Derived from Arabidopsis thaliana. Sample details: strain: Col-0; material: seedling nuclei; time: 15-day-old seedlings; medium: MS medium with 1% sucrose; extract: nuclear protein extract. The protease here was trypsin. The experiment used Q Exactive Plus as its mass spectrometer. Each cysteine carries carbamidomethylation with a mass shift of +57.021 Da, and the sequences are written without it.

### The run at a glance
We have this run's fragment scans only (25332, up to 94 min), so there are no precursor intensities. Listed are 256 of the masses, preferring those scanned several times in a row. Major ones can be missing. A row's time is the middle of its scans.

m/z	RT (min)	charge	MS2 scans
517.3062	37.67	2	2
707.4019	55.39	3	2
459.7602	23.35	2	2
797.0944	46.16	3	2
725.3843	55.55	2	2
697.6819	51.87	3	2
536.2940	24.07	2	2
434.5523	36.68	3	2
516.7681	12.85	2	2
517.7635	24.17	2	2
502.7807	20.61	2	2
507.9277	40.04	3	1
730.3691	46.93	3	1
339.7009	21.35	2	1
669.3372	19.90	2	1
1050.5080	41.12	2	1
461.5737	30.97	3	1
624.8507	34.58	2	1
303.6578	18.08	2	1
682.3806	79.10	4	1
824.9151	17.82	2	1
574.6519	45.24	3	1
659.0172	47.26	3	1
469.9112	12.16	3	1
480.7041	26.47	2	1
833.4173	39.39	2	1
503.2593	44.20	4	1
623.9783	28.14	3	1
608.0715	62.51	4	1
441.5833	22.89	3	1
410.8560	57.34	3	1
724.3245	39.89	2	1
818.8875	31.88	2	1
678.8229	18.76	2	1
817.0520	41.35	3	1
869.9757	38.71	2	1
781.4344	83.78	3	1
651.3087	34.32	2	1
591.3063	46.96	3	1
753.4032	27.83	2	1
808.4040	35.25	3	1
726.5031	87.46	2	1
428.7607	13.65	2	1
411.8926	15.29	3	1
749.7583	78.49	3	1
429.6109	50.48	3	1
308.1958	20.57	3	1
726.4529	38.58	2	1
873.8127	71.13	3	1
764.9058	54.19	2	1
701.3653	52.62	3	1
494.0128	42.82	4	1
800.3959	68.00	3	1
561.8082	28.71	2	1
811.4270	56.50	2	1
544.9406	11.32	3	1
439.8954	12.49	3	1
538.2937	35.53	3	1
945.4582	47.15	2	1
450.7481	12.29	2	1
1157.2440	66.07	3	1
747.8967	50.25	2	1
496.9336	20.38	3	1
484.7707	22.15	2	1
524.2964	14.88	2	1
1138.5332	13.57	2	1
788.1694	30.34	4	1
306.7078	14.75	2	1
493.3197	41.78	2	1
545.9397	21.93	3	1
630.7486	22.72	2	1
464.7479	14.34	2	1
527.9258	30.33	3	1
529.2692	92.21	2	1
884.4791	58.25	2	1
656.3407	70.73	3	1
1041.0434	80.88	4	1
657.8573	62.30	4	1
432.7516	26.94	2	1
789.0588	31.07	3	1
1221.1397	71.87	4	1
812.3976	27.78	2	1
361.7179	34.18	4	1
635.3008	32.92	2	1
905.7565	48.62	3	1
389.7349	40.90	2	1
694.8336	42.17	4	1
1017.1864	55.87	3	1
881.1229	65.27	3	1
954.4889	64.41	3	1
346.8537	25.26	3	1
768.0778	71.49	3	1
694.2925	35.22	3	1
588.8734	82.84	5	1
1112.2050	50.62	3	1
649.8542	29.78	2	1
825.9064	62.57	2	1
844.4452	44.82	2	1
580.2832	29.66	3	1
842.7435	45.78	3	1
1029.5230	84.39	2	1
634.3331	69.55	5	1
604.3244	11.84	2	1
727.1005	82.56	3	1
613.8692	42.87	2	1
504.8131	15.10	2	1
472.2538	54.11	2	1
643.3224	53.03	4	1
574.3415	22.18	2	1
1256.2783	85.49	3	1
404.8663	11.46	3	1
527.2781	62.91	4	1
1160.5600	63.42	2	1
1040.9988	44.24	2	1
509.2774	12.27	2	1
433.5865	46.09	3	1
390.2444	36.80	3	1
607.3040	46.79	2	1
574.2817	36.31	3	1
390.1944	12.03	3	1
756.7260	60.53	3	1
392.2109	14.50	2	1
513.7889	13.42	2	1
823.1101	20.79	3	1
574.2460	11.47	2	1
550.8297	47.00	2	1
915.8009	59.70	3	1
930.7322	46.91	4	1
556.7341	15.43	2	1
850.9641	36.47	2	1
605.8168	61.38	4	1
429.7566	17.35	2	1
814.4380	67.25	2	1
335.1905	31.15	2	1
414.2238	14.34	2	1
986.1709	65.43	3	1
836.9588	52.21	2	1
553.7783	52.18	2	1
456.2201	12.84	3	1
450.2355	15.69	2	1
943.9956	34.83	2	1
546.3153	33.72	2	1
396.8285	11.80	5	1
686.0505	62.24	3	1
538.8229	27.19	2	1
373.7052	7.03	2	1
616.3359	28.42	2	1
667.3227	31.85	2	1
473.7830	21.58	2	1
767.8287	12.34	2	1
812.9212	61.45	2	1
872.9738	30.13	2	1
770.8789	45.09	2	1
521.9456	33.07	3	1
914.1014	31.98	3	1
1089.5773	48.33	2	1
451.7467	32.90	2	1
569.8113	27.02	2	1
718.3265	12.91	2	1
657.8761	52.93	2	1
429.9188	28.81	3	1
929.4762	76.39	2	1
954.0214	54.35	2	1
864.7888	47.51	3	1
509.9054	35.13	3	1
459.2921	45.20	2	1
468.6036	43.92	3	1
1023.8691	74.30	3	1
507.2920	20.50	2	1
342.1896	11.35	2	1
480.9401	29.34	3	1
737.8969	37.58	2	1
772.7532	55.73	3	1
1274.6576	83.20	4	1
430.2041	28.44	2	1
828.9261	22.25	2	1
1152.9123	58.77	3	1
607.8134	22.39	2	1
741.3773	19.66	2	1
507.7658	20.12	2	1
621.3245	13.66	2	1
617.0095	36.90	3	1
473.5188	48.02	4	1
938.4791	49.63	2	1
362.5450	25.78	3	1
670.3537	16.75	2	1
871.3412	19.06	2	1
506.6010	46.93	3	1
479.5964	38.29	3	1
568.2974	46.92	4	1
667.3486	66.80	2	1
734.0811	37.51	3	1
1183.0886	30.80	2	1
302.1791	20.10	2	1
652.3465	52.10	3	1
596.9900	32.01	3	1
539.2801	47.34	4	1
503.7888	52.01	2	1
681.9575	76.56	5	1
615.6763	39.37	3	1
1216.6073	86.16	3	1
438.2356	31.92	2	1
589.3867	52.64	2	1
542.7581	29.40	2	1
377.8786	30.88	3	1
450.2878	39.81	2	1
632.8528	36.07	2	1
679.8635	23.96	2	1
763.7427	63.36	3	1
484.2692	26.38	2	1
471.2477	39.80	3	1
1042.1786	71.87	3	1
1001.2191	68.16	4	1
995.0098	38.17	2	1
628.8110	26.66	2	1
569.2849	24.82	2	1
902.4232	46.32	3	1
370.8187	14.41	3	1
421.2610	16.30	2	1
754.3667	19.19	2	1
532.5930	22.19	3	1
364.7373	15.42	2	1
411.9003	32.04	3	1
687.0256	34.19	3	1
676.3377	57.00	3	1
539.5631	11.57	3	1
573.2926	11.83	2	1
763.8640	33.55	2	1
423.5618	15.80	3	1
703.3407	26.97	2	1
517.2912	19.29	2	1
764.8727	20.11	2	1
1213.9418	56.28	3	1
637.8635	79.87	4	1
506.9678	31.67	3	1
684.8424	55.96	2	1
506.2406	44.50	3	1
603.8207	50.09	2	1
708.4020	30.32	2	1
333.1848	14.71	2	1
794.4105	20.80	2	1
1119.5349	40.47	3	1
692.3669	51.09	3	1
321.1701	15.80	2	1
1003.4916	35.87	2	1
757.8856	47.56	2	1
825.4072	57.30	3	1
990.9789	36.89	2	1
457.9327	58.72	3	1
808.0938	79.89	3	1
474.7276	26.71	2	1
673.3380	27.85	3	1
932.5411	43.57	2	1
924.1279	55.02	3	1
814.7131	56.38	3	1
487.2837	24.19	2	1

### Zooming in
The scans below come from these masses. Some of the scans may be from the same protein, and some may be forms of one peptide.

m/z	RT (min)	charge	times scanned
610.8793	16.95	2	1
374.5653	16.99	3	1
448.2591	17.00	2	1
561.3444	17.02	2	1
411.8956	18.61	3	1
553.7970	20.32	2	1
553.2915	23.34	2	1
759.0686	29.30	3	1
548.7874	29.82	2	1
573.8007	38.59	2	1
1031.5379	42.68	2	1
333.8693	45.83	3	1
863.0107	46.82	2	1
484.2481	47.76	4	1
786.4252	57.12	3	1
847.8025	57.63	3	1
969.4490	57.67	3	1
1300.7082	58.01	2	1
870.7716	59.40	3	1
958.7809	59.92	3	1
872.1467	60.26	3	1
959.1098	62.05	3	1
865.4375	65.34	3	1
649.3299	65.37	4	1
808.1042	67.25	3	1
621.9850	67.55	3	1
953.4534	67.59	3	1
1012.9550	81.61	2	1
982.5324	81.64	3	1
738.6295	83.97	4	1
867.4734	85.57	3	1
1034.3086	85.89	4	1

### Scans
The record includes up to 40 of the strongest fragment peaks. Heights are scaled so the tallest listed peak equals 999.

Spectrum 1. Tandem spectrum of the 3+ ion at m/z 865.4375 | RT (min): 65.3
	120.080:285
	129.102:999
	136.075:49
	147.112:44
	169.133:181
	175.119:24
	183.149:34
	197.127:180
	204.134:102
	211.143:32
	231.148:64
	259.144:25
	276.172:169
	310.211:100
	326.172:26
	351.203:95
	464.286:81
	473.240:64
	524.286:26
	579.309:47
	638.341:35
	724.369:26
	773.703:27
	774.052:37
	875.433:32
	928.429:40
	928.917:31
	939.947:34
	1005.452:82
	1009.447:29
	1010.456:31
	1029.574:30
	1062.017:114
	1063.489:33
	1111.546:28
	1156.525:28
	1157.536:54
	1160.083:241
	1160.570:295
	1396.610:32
Likeliest peptide: FKPVIMEAWDEDRDALVDLFGK
Chance of being right: 99%
Protein: Ribosomal RNA small subunit methyltransferase G (At2g45990, A0A178W200)
Explained peaks: imm(F) 120.08, y1-H2O 129.10, y1 147.11, y2 204.13, b2-NH3 259.14, b2 276.17, internal PVI 310.21, y3 351.20, y4 464.29, internal VIME 473.24, y5 579.31, y15²⁺ 875.43, y16²⁺ 939.95, y17²⁺ 1005.45, y18²⁺ 1062.02, y19²⁺ 1111.55, y20²⁺ 1160.08

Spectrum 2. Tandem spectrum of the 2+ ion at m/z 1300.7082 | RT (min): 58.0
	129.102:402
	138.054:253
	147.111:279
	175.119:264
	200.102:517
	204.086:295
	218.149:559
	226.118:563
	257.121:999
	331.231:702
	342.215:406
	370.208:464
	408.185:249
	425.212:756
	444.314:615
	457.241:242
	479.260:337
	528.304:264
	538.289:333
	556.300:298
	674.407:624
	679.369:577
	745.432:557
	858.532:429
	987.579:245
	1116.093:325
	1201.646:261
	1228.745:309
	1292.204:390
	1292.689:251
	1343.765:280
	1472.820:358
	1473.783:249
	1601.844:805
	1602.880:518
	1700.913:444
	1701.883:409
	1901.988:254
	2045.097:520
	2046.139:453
Likeliest peptide: AQGLSVGSSLVEEDKLELATELLAK
Chance of being right: 99%
Protein: Phosphoglycerate kinase 1, chloroplastic (PGK1, Q9LD57)
Explained peaks: y1-H2O 129.10, y1 147.11, b2 200.10, y2 218.15, b3 257.12, y3 331.23, b4 370.21, y4 444.31, b5 457.24, b6-H2O 538.29, b6 556.30, y6 674.41, y7 745.43, y8 858.53, y9 987.58, y21²⁺ 1116.09, y11 1228.75, precursor-NH3²⁺ 1292.20, y12 1343.77, y13 1472.82, y14 1601.84, y15 1700.91, y19 2045.10

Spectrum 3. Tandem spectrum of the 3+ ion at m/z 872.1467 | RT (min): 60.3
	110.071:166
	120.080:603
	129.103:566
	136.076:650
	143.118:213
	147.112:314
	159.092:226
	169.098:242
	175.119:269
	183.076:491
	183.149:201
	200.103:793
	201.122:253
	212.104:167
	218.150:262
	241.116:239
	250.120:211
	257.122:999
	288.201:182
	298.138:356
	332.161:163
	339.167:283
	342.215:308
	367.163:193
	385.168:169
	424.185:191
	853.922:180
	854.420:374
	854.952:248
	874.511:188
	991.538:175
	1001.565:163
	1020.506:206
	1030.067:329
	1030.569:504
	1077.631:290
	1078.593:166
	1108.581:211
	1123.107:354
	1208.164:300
Likeliest peptide: AQGLSVGSSLVEEDKLE(+14.02)LATELLAK
Chance of being right: 10%
Not ruled out: AQGLSVGSSLVEEDKLELATE(+14.02)LLAK [10%]; AQGLSVGSSLVE(+14.02)EDKLELATELLAK [10%]; AQGLSVGSSLVEE(+14.02)DKLELATELLAK [10%]
Protein: Phosphoglycerate kinase 1, chloroplastic (PGK1, Q9LD57), if the peptide is right
Explained peaks, assuming the first: y1-H2O 129.10, y1 147.11, b2-NH3 183.08, b2 200.10, y2-NH3 201.12, y2 218.15, b3 257.12, y18²⁺ 1001.57, y19²⁺ 1030.07, y19²⁺ iso1 1030.57, y21²⁺ 1123.11, y23²⁺ 1208.16

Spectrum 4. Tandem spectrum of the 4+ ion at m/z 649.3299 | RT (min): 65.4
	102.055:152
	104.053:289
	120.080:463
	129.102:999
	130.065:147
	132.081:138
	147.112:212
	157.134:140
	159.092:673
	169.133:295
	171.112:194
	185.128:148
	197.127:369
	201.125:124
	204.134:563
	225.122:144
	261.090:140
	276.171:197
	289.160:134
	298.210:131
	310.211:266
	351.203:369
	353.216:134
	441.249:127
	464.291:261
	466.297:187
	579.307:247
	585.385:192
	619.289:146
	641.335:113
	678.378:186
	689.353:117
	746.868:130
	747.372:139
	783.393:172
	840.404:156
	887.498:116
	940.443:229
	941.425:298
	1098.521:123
The same neutral mass as scan 1, at another charge and at about the same time. Shared peaks include that scan's b2, y1, y2, y3, y4 and y5.
Likeliest peptide: FKPVIMEAWDEDRDALVDLFGK
Chance of being right: 90%
Protein: Ribosomal RNA small subunit methyltransferase G (At2g45990, A0A178W200)
Explained peaks: imm(E) 102.06, imm(M) 104.05, imm(F) 120.08, y1-H2O 129.10, y1 147.11, internal AL-CO 157.13, imm(W) 159.09, internal PV-CO 169.13, internal AL 185.13, internal PV 197.13, y2 204.13, internal ME 261.09, b2 276.17, internal PVI 310.21, y3 351.20, y4 464.29, y5 579.31, b5 585.39, internal PVIMEA 641.34, y6 678.38, y12²⁺ 689.35, y13²⁺ 746.87, y13²⁺ iso1 747.37

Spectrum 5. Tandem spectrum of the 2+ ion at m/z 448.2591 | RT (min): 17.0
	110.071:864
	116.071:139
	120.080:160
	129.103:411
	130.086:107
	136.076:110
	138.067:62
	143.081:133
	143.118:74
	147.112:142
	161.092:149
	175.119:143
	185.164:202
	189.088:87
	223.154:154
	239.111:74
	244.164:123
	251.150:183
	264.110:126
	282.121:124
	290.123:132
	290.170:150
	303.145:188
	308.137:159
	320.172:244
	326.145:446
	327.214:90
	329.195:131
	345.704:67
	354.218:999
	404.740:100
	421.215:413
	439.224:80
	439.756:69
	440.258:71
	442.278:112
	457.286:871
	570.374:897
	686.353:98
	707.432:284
Likeliest peptide: STHLGRPK
Chance of being right: 99%
Protein: Phosphoglycerate kinase 1, chloroplastic (PGK1, Q9LD57) (or a close relative)
Explained peaks: imm(H) 110.07, y1-H2O 129.10, y1-NH3 130.09, y1 147.11, a2 161.09, b2 189.09, internal HL-CO 223.15, internal TH 239.11, y2 244.16, internal HL 251.15, b3-H2O 308.14, b3 326.15, internal LGR 327.21, y6-NH3²⁺ 345.70, y6²⁺ 354.22, y7²⁺ 404.74, b4-H2O 421.22, b4 439.22, y4-NH3 440.26, y4 457.29, y5 570.37, y6 707.43

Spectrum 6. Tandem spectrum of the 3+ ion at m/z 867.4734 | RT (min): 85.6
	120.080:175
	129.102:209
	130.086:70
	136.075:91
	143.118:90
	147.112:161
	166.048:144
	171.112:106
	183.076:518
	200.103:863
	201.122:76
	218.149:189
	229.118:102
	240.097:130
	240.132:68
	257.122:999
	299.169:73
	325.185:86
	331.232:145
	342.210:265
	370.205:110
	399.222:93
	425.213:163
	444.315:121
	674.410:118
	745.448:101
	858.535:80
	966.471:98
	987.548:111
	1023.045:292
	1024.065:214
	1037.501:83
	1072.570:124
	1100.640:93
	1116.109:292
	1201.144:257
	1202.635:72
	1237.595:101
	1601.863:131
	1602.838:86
The same neutral mass as scan 2, in a different charge state, but 28 min later. The peaks in common include that scan's y2, y3, y4, y6, y7, y8, y14 and y21²⁺.
Likeliest peptide: AQGLSVGSSLVEEDKLELATELLAK
Chance of being right: 99%
Protein: Phosphoglycerate kinase 1, chloroplastic (PGK1, Q9LD57)
Explained peaks: y1-H2O 129.10, y1-NH3 130.09, internal GL-CO 143.12, y1 147.11, internal GL 171.11, b2-NH3 183.08, b2 200.10, y2-NH3 201.12, y2 218.15, internal VE 229.12, b3-NH3 240.10, b3 257.12, internal QGL 299.17, y3 331.23, a4 342.21, b4 370.21, y4 444.32, y6 674.41, y7 745.45, y8 858.54, y9 987.55, y19²⁺ 1023.05, y20²⁺ 1072.57, y10 1100.64, y21²⁺ 1116.11, y23²⁺ 1201.14, y14 1601.86

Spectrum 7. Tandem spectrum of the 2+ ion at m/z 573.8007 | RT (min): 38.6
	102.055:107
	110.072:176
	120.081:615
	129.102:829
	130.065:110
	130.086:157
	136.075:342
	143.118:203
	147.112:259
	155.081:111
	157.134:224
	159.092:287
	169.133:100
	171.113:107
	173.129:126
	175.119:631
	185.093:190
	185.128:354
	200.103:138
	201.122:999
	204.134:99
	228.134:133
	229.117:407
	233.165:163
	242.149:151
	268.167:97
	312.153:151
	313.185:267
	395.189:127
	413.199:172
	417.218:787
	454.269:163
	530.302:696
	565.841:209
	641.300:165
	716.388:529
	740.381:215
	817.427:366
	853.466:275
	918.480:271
Likeliest peptide: DLTTWIGANR
Chance of being right: 99%
Protein: Ribosomal RNA small subunit methyltransferase G (At2g45990, A0A178W200)
Explained peaks: internal IG-CO 143.12, imm(W) 159.09, internal IG 171.11, y1 175.12, a2 201.12, b2 229.12, internal IGA 242.15, b3-H2O 312.15, b4-H2O 413.20, y4 417.22, y5 530.30, y6 716.39, y7 817.43, y8 918.48

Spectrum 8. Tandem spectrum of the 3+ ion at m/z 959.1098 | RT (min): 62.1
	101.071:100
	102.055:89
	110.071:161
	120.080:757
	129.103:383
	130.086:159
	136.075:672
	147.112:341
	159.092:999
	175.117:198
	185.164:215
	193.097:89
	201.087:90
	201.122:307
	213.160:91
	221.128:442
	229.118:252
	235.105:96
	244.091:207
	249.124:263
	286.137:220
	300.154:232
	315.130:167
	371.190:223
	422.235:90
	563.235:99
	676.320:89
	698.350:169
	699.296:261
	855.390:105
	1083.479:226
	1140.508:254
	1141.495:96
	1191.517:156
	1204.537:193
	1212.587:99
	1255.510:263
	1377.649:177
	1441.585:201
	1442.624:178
Likeliest peptide: TFNEALDTTQTVIWN(+0.98)GPMGVFEM(+15.99)EK
Chance of being right: 90%
Protein: Phosphoglycerate kinase 1, chloroplastic (PGK1, Q9LD57)
Explained peaks: imm(Q) 101.07, imm(E) 102.06, imm(F) 120.08, y1-H2O 129.10, y1-NH3 130.09, y1 147.11, imm(W) 159.09, internal VI-CO 185.16, internal EA 201.09, internal TV 201.12, internal VI 213.16, a2 221.13, internal LD 229.12, internal NE 244.09, b2 249.12, internal ALD 300.15, internal NEA 315.13, b5 563.24, b6 676.32, y5 699.30, y7 855.39, y9 1083.48, y10 1140.51, b11-H2O 1204.54, y11 1255.51, y12 1441.59

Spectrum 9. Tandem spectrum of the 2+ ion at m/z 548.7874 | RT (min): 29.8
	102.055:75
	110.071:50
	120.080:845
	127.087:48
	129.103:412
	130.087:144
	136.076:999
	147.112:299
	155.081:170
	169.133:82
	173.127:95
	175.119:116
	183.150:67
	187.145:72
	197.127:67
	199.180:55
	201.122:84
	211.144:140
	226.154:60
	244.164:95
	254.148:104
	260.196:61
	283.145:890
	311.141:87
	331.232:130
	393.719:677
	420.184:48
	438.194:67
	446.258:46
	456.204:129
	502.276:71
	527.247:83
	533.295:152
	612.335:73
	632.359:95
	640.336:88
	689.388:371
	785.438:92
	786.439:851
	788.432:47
Likeliest peptide: FYPGVSDALK
Chance of being right: 99%
Protein: Ribosomal RNA small subunit methyltransferase G (At2g45990, A0A178W200)
Explained peaks: imm(F) 120.08, internal PG-CO 127.09, y1-H2O 129.10, y1-NH3 130.09, imm(Y) 136.08, y1 147.11, internal PG 155.08, internal PGV 254.15, y2 260.20, a2 283.15, b2 311.14, y3 331.23, y8²⁺ 393.72, y4 446.26, internal PGVSD 456.20, internal PGVSDA 527.25, y5 533.30, y6 632.36, y7 689.39, y8 786.44

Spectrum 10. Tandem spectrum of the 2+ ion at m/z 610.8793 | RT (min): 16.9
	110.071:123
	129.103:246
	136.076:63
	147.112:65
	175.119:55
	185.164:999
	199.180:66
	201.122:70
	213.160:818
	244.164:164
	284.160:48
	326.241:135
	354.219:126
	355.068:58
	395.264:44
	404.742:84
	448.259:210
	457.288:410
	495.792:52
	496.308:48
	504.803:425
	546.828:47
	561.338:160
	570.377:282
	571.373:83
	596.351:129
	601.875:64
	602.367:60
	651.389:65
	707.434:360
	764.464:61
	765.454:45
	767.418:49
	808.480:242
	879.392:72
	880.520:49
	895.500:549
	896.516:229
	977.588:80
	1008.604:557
Against scan 5, the neutral mass is about 325.24 Da heavier. Shared peaks include scan 5's y1, y2, y4, y5, y6, y6²⁺ and y7²⁺. Moved by the same mass: scan 5's b3 to 651.39 (b6 here), b4 to 764.46 (b7 here).
Likeliest peptide: VILSTHLGRPK
Chance of being right: 99%
Protein: Phosphoglycerate kinase 1, chloroplastic (PGK1, Q9LD57) (or a close relative)
Explained peaks: imm(H) 110.07, y1-H2O 129.10, y1 147.11, a2 185.16, internal LS 201.12, b2 213.16, y2 244.16, b3 326.24, y6²⁺ 354.22, b4-H2O 395.26, y7²⁺ 404.74, y8²⁺ 448.26, y4 457.29, y9-H2O²⁺ 495.79, b5-H2O 496.31, y9²⁺ 504.80, y10²⁺ 561.34, y5 570.38, precursor-H2O²⁺ 601.88, precursor-NH3²⁺ 602.37, b6 651.39, y6 707.43, b7 764.46, y7 808.48, y8 895.50, b9 977.59, y9 1008.60

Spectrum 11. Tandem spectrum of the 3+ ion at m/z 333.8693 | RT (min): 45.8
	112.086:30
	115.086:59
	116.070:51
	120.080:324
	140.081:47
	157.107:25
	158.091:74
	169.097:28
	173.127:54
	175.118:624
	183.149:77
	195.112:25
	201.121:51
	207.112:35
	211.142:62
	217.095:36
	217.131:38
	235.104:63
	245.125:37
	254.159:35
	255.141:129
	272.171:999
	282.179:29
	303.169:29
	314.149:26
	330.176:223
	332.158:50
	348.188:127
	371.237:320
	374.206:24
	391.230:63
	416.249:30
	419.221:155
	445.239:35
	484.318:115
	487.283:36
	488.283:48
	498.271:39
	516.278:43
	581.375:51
Likeliest peptide: FSLAPLVPR
Chance of being right: 99%
Protein: Phosphoglycerate kinase 1, chloroplastic (PGK1, Q9LD57) (or a close relative)
Explained peaks: imm(R-NH3) 112.09, imm(F) 120.08, y1-H2O 157.11, y1-NH3 158.09, internal AP 169.10, internal SL-CO 173.13, y1 175.12, internal PL-CO 183.15, internal SL 201.12, a2 207.11, internal PL 211.14, b2-H2O 217.10, b2 235.10, y2-H2O 254.16, y2-NH3 255.14, y2 272.17, internal LAP 282.18, b3-H2O 330.18, b3 348.19, y3 371.24, a4 391.23, b4 419.22, y4 484.32, a5 488.28, b5-H2O 498.27, b5 516.28, y5 581.38

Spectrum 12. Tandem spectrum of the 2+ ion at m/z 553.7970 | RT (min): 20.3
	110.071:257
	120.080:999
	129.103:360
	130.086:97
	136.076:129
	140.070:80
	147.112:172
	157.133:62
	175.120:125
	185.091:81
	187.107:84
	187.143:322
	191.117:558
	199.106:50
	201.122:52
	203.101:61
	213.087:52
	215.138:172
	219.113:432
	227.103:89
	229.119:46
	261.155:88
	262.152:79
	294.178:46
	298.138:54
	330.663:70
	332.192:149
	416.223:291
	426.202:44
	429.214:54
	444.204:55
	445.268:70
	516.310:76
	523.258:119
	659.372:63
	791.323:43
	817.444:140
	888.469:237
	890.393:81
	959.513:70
Likeliest peptide: FAAGTE(+14.02)AIANK
Chance of being right: 90%
Protein: Phosphoglycerate kinase 1, chloroplastic (PGK1, Q9LD57)
Explained peaks: imm(F) 120.08, y1-H2O 129.10, y1-NH3 130.09, y1 147.11, a2 191.12, b2 219.11, y2 261.16, a3 262.15, y3 332.19, y4 445.27, y5 516.31, y6 659.37, y8 817.44, y9 888.47, y10 959.51

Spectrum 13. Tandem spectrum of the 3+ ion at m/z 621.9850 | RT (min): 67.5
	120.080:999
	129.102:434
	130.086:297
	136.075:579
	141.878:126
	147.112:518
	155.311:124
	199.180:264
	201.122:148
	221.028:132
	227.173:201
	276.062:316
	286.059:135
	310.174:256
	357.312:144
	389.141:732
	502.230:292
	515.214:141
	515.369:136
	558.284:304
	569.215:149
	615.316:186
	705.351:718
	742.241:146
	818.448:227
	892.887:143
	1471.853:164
Likeliest peptide: CDILLLGGGM(+15.99)IFTFYK
Chance of being right: 99%
Protein: Phosphoglycerate kinase 1, chloroplastic (PGK1, Q9LD57) (or a close relative)
Explained peaks: imm(F) 120.08, y1-H2O 129.10, y1-NH3 130.09, imm(Y) 136.08, y1 147.11, internal IL-CO 199.18, internal IL 227.17, b2 276.06, y2 310.17, b3 389.14, b4 502.23, y4 558.28, b5 615.32, y5 705.35, y6 818.45

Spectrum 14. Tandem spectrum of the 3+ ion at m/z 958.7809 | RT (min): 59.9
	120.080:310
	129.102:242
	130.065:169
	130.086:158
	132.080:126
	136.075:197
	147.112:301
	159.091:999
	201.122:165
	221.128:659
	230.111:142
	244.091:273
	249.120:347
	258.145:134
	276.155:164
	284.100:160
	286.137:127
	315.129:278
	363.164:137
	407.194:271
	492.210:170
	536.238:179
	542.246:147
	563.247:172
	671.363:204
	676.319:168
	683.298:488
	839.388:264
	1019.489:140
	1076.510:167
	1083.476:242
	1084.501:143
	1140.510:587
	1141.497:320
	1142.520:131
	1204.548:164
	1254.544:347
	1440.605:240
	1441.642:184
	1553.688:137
Against scan 8, this peptide measures about 0.99 Da lighter. Shared peaks include that scan's b2, b5, b6, y1, y9 and y10. Moved by the same mass: scan 8's y11 to 1254.54, y12 to 1440.61.
Likeliest peptide: TFNEALDTTQTVIWNGPM(+15.99)GVFEMEK
Chance of being right: 99%
Protein: Phosphoglycerate kinase 1, chloroplastic (PGK1, Q9LD57)
Explained peaks: imm(F) 120.08, y1-H2O 129.10, y2-NH3²⁺ 130.07, y1-NH3 130.09, y1 147.11, imm(W) 159.09, internal TV 201.12, a2 221.13, internal TQ 230.11, internal NE 244.09, b2 249.12, y2-H2O 258.15, y2 276.16, internal NEA 315.13, b3 363.16, y3 407.19, b4 492.21, y4 536.24, y9²⁺ 542.25, b5 563.25, b6 676.32, y5 683.30, y7 839.39, y9 1083.48, y10 1140.51, b11-H2O 1204.55, y11 1254.54, y12 1440.61, y13 1553.69

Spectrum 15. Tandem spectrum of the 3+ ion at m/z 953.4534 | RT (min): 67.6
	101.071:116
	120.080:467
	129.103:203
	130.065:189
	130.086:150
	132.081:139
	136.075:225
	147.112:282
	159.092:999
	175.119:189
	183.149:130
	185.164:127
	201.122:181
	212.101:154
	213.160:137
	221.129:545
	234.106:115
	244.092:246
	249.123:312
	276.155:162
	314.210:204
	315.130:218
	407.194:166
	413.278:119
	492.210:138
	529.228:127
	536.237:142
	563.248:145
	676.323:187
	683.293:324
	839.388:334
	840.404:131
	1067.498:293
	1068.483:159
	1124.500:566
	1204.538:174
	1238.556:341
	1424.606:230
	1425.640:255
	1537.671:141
Against scan 14, the neutral mass is about 15.98 Da lighter. Recurring here: that scan's b4, b5, b6, y1, y2, y3, y4 and y7. Shifted by that mass: that scan's y9 to 1067.50, y11 to 1238.56, y12 to 1424.61.
Likeliest peptide: TFNEALDTTQTVIWNGPMGVFEMEK
Chance of being right: 99%
Protein: Phosphoglycerate kinase 1, chloroplastic (PGK1, Q9LD57)
Explained peaks: imm(Q) 101.07, imm(F) 120.08, y1-H2O 129.10, y1-NH3 130.09, y1 147.11, imm(W) 159.09, internal VI-CO 185.16, internal TV 201.12, internal VI 213.16, a2 221.13, internal NE 244.09, b2 249.12, y2 276.16, internal NEA 315.13, y3 407.19, b4 492.21, y4 536.24, b5 563.25, b6 676.32, y7 839.39, y9 1067.50, y10 1124.50, b11-H2O 1204.54, y11 1238.56, y12 1424.61

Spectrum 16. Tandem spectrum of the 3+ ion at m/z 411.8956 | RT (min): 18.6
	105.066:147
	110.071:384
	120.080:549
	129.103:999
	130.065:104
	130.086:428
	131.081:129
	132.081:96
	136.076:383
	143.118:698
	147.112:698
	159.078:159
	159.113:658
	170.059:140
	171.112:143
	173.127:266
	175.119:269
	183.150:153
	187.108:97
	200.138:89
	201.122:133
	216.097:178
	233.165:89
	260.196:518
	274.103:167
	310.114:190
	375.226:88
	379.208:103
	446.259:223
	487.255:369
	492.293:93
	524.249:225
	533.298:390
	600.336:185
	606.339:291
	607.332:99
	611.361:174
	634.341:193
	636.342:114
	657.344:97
Likeliest peptide: KSVGDLTSADLK
Chance of being right: 99%
Protein: Phosphoglycerate kinase 1, chloroplastic (PGK1, Q9LD57)
Explained peaks: y1-H2O 129.10, y1-NH3 130.09, y1 147.11, y2 260.20, internal SAD 274.10, y3 375.23, y4 446.26, b5 487.26, y5 533.30, b6 600.34, y6 634.34

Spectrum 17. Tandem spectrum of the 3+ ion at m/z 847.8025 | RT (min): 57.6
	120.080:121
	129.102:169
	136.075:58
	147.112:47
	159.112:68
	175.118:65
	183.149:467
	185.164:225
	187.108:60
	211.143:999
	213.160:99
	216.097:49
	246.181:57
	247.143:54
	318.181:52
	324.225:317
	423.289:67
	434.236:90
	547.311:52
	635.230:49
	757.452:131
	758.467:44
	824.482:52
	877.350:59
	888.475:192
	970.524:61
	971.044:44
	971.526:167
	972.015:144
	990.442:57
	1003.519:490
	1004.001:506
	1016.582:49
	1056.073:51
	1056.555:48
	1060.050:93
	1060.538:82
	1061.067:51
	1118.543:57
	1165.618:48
Likeliest peptide: VIPIIPGDYSDLELKPVGM(+15.99)LEVK
Chance of being right: 90%
Protein: Synaptotagmin-5 (SYT5, Q8L706)
Explained peaks: y1-H2O 129.10, imm(Y) 136.08, y1 147.11, a2 185.16, b2 213.16, y2 246.18, y5²⁺ 318.18, internal IPI 324.23, b4 423.29, internal PGDYSD 635.23, y8-CH4SO 824.48, y8 888.48, y18²⁺ 1003.52, y9 1016.58, y19²⁺ 1060.05

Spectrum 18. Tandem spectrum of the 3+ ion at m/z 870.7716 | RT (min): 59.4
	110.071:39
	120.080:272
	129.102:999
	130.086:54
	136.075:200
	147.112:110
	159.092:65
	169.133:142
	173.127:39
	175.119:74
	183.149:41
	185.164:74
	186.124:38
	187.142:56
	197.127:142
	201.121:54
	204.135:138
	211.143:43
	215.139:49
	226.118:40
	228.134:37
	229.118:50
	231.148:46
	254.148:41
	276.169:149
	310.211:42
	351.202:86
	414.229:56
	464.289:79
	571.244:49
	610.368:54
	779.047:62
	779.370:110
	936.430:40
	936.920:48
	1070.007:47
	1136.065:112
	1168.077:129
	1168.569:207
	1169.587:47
Relative to scan 1, this peptide measures about 16.00 Da heavier. The peaks in common include that scan's b2, y1, y2, y3 and y4. Moved by the same mass, divided by the ion's charge: scan 1's y18²⁺ to 1070.01, y20²⁺ to 1168.08.
Likeliest peptide: FKPVIM(+15.99)EAWDEDRDALVDLFGK
Chance of being right: 90%
Protein: Ribosomal RNA small subunit methyltransferase G (At2g45990, A0A178W200)
Explained peaks: imm(F) 120.08, y1-H2O 129.10, y1-NH3 130.09, y1 147.11, imm(W) 159.09, y2-H2O 186.12, y2 204.14, b4-NH3²⁺ 228.13, b2 276.17, internal PVI 310.21, y3 351.20, y4 464.29, y20³⁺ 779.05, y18²⁺ 1070.01, y20-CH4SO²⁺ 1136.07, y20²⁺ 1168.08, y20²⁺ iso1 1168.57

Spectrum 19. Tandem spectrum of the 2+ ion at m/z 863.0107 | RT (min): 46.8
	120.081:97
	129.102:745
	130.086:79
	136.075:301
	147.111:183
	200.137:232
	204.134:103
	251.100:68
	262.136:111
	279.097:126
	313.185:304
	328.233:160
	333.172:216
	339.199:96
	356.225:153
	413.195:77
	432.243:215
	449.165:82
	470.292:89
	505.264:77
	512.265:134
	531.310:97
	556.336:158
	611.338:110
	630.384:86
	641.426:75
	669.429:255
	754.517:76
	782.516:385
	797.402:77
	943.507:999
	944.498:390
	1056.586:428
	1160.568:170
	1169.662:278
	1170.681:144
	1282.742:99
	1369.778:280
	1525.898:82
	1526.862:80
Likeliest peptide: AKGVSLLLPTDVVVADK
Chance of being right: 99%
Protein: Phosphoglycerate kinase 1, chloroplastic (PGK1, Q9LD57)
Explained peaks: y1-H2O 129.10, y1-NH3 130.09, y1 147.11, b2 200.14, y2 262.14, a4 328.23, y3 333.17, b4-NH3 339.20, b4 356.23, internal PTDV 413.20, y4 432.24, internal PTDVV 512.27, y5 531.31, b6 556.34, y6 630.38, a7 641.43, b7 669.43, b8 782.52, y9 943.51, y10 1056.59, y11 1169.66, y12 1282.74, y13 1369.78, y15 1525.90

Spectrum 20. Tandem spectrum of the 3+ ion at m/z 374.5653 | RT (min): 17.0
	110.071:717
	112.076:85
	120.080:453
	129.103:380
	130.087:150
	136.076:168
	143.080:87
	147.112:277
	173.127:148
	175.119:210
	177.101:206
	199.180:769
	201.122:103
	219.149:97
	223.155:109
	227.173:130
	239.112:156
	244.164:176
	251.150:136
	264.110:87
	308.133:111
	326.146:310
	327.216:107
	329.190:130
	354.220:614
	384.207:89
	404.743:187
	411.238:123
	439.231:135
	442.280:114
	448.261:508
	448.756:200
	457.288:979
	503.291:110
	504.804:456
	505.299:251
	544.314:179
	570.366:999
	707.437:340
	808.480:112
Relative to scan 10, the neutral mass is about 99.07 Da lighter. Recurring here: scan 10's y4, y5, y6, y6²⁺, y7, y7²⁺, y8²⁺ and y9²⁺. Shifted by that mass: that scan's b3 to 227.17 (b2 here).
Likeliest peptide: ILSTHLGRPK
Chance of being right: 99%
Protein: Phosphoglycerate kinase 1, chloroplastic (PGK1, Q9LD57) (or a close relative)
Explained peaks: imm(H) 110.07, y1-H2O 129.10, y1-NH3 130.09, y1 147.11, internal LS-CO 173.13, a2 199.18, internal LS 201.12, internal HL-CO 223.16, b2 227.17, internal TH 239.11, y2 244.16, internal HL 251.15, internal STH-H2O 308.13, internal STH 326.15, internal LGR 327.22, y6²⁺ 354.22, y7²⁺ 404.74, internal LSTH 439.23, y8²⁺ 448.26, y4 457.29, y9²⁺ 504.80, y5 570.37, y6 707.44, y7 808.48

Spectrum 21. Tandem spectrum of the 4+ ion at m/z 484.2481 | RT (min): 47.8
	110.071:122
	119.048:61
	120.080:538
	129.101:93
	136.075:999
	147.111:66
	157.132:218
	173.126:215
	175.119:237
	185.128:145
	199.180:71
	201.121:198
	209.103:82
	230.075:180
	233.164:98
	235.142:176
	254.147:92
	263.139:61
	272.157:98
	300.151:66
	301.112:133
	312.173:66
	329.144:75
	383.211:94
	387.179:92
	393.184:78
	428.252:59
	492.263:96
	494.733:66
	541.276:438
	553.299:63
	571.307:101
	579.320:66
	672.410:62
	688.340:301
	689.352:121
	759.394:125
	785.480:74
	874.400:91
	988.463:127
Likeliest peptide: LASLADLYVNDAFGTAHR
Chance of being right: 99%
Protein: Phosphoglycerate kinase 1, chloroplastic (PGK1, Q9LD57) (or a close relative)
Explained peaks: imm(H) 110.07, imm(F) 120.08, imm(Y) 136.08, a2 157.13, internal SL-CO 173.13, y1 175.12, b2 185.13, internal SL 201.12, internal AH 209.10, internal ND 230.08, internal YV-CO 235.14, b3-H2O 254.15, internal YV 263.14, b3 272.16, internal LAD 300.15, internal NDA 301.11, y2 312.17, internal VND 329.14, y3 383.21, y9²⁺ 494.73, y5 541.28, b6-H2O 553.30, b6 571.31, y6 688.34, y7 759.39, y8 874.40, y9 988.46

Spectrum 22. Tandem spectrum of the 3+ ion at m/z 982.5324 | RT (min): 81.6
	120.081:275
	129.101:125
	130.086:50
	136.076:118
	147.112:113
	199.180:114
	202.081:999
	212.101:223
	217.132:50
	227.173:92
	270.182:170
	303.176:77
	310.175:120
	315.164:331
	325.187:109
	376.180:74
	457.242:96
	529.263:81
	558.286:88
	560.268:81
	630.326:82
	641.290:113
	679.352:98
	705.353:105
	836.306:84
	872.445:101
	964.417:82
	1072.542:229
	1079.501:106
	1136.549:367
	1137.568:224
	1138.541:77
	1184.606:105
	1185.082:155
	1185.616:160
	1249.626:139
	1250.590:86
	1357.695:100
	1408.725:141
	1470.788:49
Against scan 13, this peptide measures about 1081.64 Da heavier. Shared peaks include that scan's y1, y2, y4 and y5. Moved by the same mass: that scan's b2 to 1357.70 (b12 here), b3 to 1470.79 (b13 here).
Likeliest peptide: IGVIESLLEKCDILLLGGGM(+15.99)IFTFYK
Chance of being right: 90%
Protein: Phosphoglycerate kinase 1, chloroplastic (PGK1, Q9LD57) (or a close relative)
Explained peaks: imm(F) 120.08, y1-H2O 129.10, y1-NH3 130.09, imm(Y) 136.08, y1 147.11, b3 270.18, y2 310.18, y3 457.24, y4 558.29, y10-NH3²⁺ 560.27, b12²⁺ 679.35, y5 705.35, y10-CH4SO 1072.54, y10 1136.55, y11 1249.63, b12 1357.70, b13 1470.79

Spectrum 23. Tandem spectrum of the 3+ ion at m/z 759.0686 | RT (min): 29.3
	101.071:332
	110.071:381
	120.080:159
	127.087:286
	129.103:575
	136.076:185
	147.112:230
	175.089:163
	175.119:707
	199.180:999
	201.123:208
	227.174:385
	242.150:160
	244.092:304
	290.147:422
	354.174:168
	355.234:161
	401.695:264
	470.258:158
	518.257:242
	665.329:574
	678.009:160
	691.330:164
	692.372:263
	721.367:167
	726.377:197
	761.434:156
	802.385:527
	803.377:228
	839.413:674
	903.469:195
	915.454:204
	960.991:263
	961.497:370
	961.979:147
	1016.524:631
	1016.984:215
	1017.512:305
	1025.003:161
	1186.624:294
Likeliest peptide: LLQDKPEHQGLTLHFVEDR
Chance of being right: 99%
Protein: Ribosomal RNA small subunit methyltransferase G (At2g45990, A0A178W200)
Explained peaks: imm(Q) 101.07, imm(H) 110.07, imm(F) 120.08, y1 175.12, a2 199.18, b2 227.17, internal LQ 242.15, internal QD 244.09, y2 290.15, b3 355.23, y6²⁺ 401.70, b4 470.26, y4 518.26, y5 665.33, y18³⁺ 721.37, y12²⁺ 726.38, y6 802.39, y14²⁺ 839.41, y15²⁺ 903.47, y7 915.45, y16²⁺ 960.99, b8 961.50, y8 1016.52, y17²⁺ 1025.00, y10 1186.62

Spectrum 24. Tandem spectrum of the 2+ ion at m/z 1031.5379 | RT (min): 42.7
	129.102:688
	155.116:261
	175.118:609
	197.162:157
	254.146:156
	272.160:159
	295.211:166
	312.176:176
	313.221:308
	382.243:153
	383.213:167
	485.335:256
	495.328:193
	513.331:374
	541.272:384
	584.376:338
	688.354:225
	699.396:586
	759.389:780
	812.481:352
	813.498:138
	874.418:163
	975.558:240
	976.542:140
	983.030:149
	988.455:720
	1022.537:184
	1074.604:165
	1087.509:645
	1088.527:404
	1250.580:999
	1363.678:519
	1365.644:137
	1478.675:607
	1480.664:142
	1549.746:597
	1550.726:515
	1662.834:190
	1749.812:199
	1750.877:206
Relative to scan 21, the neutral mass is about 128.10 Da heavier. Shared peaks include that scan's y1, y2, y3, y6, y7, y8 and y9. Shifted by that mass: that scan's b2 to 313.22 (b3 here), b6 to 699.40 (b7 here).
Likeliest peptide: KLASLADLYVNDAFGTAHR
Chance of being right: 99%
Protein: Phosphoglycerate kinase 1, chloroplastic (PGK1, Q9LD57) (or a close relative)
Explained peaks: y1 175.12, internal LAS-H2O 254.15, internal LAS 272.16, b3-H2O 295.21, y2 312.18, b3 313.22, b4-H2O 382.24, y3 383.21, b5-H2O 495.33, b5 513.33, b6 584.38, y6 688.35, b7 699.40, y7 759.39, b8 812.48, y8 874.42, b9 975.56, y9 988.46, precursor-H2O²⁺ 1022.54, b10 1074.60, y10 1087.51, y11 1250.58, y12 1363.68, y13 1478.68, y14 1549.75, y15 1662.83, b17 1750.88

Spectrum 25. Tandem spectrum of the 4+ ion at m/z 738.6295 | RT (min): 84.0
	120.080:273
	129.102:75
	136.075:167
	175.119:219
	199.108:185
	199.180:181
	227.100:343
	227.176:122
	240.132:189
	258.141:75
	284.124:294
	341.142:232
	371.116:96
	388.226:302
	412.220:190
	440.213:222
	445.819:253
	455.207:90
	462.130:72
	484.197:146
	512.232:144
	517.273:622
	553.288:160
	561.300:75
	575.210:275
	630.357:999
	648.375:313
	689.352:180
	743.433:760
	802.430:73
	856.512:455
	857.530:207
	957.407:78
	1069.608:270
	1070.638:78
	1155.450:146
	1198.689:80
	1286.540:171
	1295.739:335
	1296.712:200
Likeliest peptide: ADDCIGPEVESLVASLPEGGVLLLENVR
Chance of being right: 90%
Protein: Phosphoglycerate kinase 1, chloroplastic (PGK1, Q9LD57)
Explained peaks: y1 175.12, internal PE-CO 199.11, internal LL-CO 199.18, internal PE 227.10, internal LL 227.18, internal GPE 284.12, y3 388.23, internal PEGGV 440.21, b4 462.13, y4 517.27, b5 575.21, y5 630.36, y12²⁺ 648.38, y6 743.43, y7 856.51, b9 957.41, b11-H2O 1155.45, y11 1198.69, b12 1286.54, y12 1295.74

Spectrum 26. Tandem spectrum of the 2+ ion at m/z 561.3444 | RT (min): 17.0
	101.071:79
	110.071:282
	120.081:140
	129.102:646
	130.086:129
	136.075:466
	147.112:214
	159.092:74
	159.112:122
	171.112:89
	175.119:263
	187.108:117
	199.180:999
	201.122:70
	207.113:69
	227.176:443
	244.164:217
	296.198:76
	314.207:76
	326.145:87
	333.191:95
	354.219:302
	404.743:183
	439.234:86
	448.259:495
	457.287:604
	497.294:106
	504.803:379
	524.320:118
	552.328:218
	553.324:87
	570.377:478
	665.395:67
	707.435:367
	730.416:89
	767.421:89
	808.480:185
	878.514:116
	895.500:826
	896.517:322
Same neutral mass as scan 20, at another charge and at about the same time. Shared peaks include scan 20's y4, y5, y6, y6²⁺, y7, y7²⁺, y8²⁺ and y9²⁺.
Likeliest peptide: ILSTHLGRPK
Chance of being right: 99%
Protein: Phosphoglycerate kinase 1, chloroplastic (PGK1, Q9LD57) (or a close relative)
Explained peaks: imm(H) 110.07, y1-H2O 129.10, y1-NH3 130.09, y1 147.11, internal LG 171.11, a2 199.18, internal LS 201.12, b2 227.18, y2 244.16, b3-H2O 296.20, b3 314.21, internal STH 326.15, y6²⁺ 354.22, y7²⁺ 404.74, y8²⁺ 448.26, y4 457.29, y9²⁺ 504.80, precursor-H2O²⁺ 552.33, y5 570.38, b6 665.40, y6 707.44, y7 808.48, b8 878.51, y8 895.50

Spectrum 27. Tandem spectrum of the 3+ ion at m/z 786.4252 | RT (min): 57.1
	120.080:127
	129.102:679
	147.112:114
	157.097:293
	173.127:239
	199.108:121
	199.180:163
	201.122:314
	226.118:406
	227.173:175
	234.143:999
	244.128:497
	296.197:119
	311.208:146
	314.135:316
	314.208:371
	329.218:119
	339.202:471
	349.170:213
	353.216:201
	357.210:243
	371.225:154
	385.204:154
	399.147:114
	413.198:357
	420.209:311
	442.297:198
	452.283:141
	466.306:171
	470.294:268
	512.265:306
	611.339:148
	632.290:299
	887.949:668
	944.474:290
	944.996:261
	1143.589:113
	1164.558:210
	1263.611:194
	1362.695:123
Likeliest peptide: GVSLLLPTDVVVADKFAPDAN(+0.98)SK
Chance of being right: 99%
Protein: Phosphoglycerate kinase 1, chloroplastic (PGK1, Q9LD57)
Explained peaks: imm(F) 120.08, a2 129.10, y1 147.11, b2 157.10, internal SL-CO 173.13, internal PT 199.11, internal LL-CO 199.18, internal SL 201.12, b3-H2O 226.12, internal LL 227.17, y2 234.14, b3 244.13, internal SLL-H2O 296.20, internal PTD 314.14, internal SLL 314.21, a4 329.22, b4-H2O 339.20, y3 349.17, b4 357.21, internal VVAD 385.20, internal PDAN(+0.98) 399.15, internal PTDV 413.20, y4 420.21, a5 442.30, b5-H2O 452.28, b5 470.29, internal PTDVV 512.27, internal PTDVVV 611.34, y6 632.29, y17²⁺ 887.95, y18²⁺ 944.47, y11 1164.56, y12 1263.61, y13 1362.70

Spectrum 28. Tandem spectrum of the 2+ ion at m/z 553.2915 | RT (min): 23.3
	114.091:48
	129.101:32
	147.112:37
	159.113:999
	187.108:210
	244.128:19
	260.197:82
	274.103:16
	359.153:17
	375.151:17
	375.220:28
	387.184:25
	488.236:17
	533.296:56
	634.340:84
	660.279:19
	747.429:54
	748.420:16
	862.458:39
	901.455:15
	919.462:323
Against scan 16, the neutral mass is about 128.10 Da lighter. Shared peaks include that scan's y1, y2, y3, y5 and y6. Shifted by that mass: scan 16's b5 to 359.15 (b4 here).
Likeliest peptide: SVGDLTSADLK
Chance of being right: 99%
Protein: Phosphoglycerate kinase 1, chloroplastic (PGK1, Q9LD57)
Explained peaks: y1-H2O 129.10, y1 147.11, a2 159.11, b2 187.11, b3 244.13, y2 260.20, internal SAD 274.10, b4 359.15, internal TSAD 375.15, y3 375.22, internal GDLT 387.18, y5 533.30, y6 634.34, y7 747.43, y8 862.46, y9-H2O 901.46, y9 919.46

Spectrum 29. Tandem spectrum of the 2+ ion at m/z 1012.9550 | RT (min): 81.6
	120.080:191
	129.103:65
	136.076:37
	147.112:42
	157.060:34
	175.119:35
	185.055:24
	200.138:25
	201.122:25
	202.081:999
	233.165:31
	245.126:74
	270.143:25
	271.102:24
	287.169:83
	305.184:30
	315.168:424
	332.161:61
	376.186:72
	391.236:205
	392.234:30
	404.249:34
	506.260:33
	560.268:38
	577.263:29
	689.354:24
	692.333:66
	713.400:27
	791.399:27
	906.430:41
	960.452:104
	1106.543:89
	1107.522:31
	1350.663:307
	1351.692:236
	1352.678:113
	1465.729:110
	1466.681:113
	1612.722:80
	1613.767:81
Likeliest peptide: no reliable match

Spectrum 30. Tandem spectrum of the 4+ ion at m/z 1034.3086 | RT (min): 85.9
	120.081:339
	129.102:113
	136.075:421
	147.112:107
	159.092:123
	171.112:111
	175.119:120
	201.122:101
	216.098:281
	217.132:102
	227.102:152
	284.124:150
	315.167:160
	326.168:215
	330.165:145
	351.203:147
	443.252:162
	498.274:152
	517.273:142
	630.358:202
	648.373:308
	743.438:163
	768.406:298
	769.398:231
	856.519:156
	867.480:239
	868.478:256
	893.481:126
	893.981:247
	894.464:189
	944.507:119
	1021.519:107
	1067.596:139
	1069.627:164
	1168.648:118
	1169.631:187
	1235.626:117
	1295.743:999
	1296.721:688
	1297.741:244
Relative to scan 25, this peptide measures about 1182.72 Da heavier. Recurring here: that scan's y1, y4, y5, y6, y7, y12 and y12²⁺.
Likeliest peptide: LSELLGIEVTKADDCIGPEVESLVASLPEGGVLLLENVR
Chance of being right: 90%
Protein: Phosphoglycerate kinase 1, chloroplastic (PGK1, Q9LD57)
Explained peaks: y1 175.12, b2 201.12, internal GPE 284.12, internal KAD 315.17, b3 330.17, b4 443.25, y4 517.27, y5 630.36, y12²⁺ 648.37, y6 743.44, y7 856.52, y10 1069.63, y12 1295.74

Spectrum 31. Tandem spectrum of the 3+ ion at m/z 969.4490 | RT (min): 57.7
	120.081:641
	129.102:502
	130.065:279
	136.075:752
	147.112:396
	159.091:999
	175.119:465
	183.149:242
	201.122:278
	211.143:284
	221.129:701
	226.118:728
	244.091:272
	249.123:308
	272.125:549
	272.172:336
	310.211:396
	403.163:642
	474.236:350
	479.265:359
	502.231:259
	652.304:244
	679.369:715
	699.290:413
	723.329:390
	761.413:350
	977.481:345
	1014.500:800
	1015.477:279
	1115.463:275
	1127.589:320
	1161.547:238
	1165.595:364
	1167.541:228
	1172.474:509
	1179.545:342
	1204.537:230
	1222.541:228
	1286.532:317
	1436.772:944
Likeliest peptide: TFNEALDTTQTVIWNGPM(+31.99)GVFEM(+15.99)EK
Chance of being right: 40%
Protein: Phosphoglycerate kinase 1, chloroplastic (PGK1, Q9LD57), if the peptide is right
Explained peaks: imm(F) 120.08, y1-H2O 129.10, y2-NH3²⁺ 130.07, y1 147.11, imm(W) 159.09, a2 221.13, b2 249.12, y5 699.29, y9 1115.46, y10 1172.47, b11-H2O 1204.54, b11 1222.54, y11 1286.53

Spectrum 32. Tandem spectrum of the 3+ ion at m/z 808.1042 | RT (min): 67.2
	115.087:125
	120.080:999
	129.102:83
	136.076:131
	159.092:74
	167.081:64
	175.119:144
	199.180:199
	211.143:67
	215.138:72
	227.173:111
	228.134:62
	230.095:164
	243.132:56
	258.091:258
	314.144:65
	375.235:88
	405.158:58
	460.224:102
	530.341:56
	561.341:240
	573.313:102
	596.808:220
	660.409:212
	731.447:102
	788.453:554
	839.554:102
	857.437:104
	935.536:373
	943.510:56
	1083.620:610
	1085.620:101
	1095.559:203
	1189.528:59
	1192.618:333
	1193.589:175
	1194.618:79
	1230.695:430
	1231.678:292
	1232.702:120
Likeliest peptide: LIFRPLVEDFPCFGAVSVSLR
Chance of being right: 99%
Protein: Synaptotagmin-5 (SYT5, Q8L706)
Explained peaks: imm(F) 120.08, y1 175.12, a2 199.18, internal PL 211.14, b2 227.17, internal GAV 228.13, internal PC-CO 230.10, internal PC 258.09, y3 375.24, internal FPC 405.16, b4 530.34, y5 561.34, y11²⁺ 596.81, y6 660.41, y7 731.45, y8 788.45, b7 839.55, y9 935.54, b9 1083.62, y10 1095.56, y11 1192.62, b10 1230.70

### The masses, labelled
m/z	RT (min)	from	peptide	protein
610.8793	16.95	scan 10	VILSTHLGRPK	PGK1 (or a close relative)
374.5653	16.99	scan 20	ILSTHLGRPK	PGK1 (or a close relative)
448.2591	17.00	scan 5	STHLGRPK	PGK1 (or a close relative)
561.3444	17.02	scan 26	ILSTHLGRPK	PGK1 (or a close relative)
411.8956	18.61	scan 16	KSVGDLTSADLK	PGK1
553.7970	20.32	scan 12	FAAGTE(+14.02)AIANK	PGK1
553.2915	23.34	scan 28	SVGDLTSADLK	PGK1
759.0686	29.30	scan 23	LLQDKPEHQGLTLHFVEDR	Ribosomal RNA small subunit methyltransferase G (A0A178W200)
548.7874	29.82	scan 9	FYPGVSDALK	Ribosomal RNA small subunit methyltransferase G (A0A178W200)
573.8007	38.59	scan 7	DLTTWIGANR	Ribosomal RNA small subunit methyltransferase G (A0A178W200)
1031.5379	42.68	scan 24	KLASLADLYVNDAFGTAHR	PGK1 (or a close relative)
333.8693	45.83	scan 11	FSLAPLVPR	PGK1 (or a close relative)
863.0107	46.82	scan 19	AKGVSLLLPTDVVVADK	PGK1
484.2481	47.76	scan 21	LASLADLYVNDAFGTAHR	PGK1 (or a close relative)
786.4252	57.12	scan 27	GVSLLLPTDVVVADKFAPDAN(+0.98)SK	PGK1
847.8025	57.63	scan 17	VIPIIPGDYSDLELKPVGM(+15.99)LEVK	SYT5
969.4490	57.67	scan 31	TFNEALDTTQTVIWNGPM(+31.99)GVFEM(+15.99)EK (only a guess)	PGK1, if the peptide is right
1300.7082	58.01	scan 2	AQGLSVGSSLVEEDKLELATELLAK	PGK1
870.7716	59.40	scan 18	FKPVIM(+15.99)EAWDEDRDALVDLFGK	Ribosomal RNA small subunit methyltransferase G (A0A178W200)
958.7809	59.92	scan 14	TFNEALDTTQTVIWNGPM(+15.99)GVFEMEK	PGK1
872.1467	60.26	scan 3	AQGLSVGSSLVEEDKLE(+14.02)LATELLAK (only a guess)	PGK1, if the peptide is right
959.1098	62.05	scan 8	TFNEALDTTQTVIWN(+0.98)GPMGVFEM(+15.99)EK	PGK1
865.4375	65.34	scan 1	FKPVIMEAWDEDRDALVDLFGK	Ribosomal RNA small subunit methyltransferase G (A0A178W200)
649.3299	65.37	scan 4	FKPVIMEAWDEDRDALVDLFGK	Ribosomal RNA small subunit methyltransferase G (A0A178W200)
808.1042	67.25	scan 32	LIFRPLVEDFPCFGAVSVSLR	SYT5
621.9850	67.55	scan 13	CDILLLGGGM(+15.99)IFTFYK	PGK1 (or a close relative)
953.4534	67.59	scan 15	TFNEALDTTQTVIWNGPMGVFEMEK	PGK1
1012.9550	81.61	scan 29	no label	-
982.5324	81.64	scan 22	IGVIESLLEKCDILLLGGGM(+15.99)IFTFYK	PGK1 (or a close relative)
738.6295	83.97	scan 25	ADDCIGPEVESLVASLPEGGVLLLENVR	PGK1
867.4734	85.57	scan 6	AQGLSVGSSLVEEDKLELATELLAK	PGK1
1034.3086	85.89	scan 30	LSELLGIEVTKADDCIGPEVESLVASLPEGGVLLLENVR	PGK1

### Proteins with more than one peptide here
- Scans 1, 4, 7, 9, 18 and 23: 4 peptides of Ribosomal RNA small subunit methyltransferase G (At2g45990, A0A178W200). These scans cover residues 100-121, 130-149 and 197-215 of its 268 residues.
- Scans 2, 5, 6, 8, 10, 11, 12, 13, 14, 15, 16, 19, 20, 21, 22, 24, 25, 26, 27, 28 and 30: 17 peptides of Phosphoglycerate kinase 1, chloroplastic (PGK1, Q9LD57). These scans cover residues 80-91, 134-144, 150-197, 212-230, 282-332, 335-359 and 382-417 of its 481 residues. 8 of the peptides could also come from a close relative. Scans 3 and 31 may belong here too.
- Scans 17 and 32: 2 peptides of Synaptotagmin-5 (SYT5, Q8L706). These scans cover residues 180-200 and 245-267 of its 560 residues.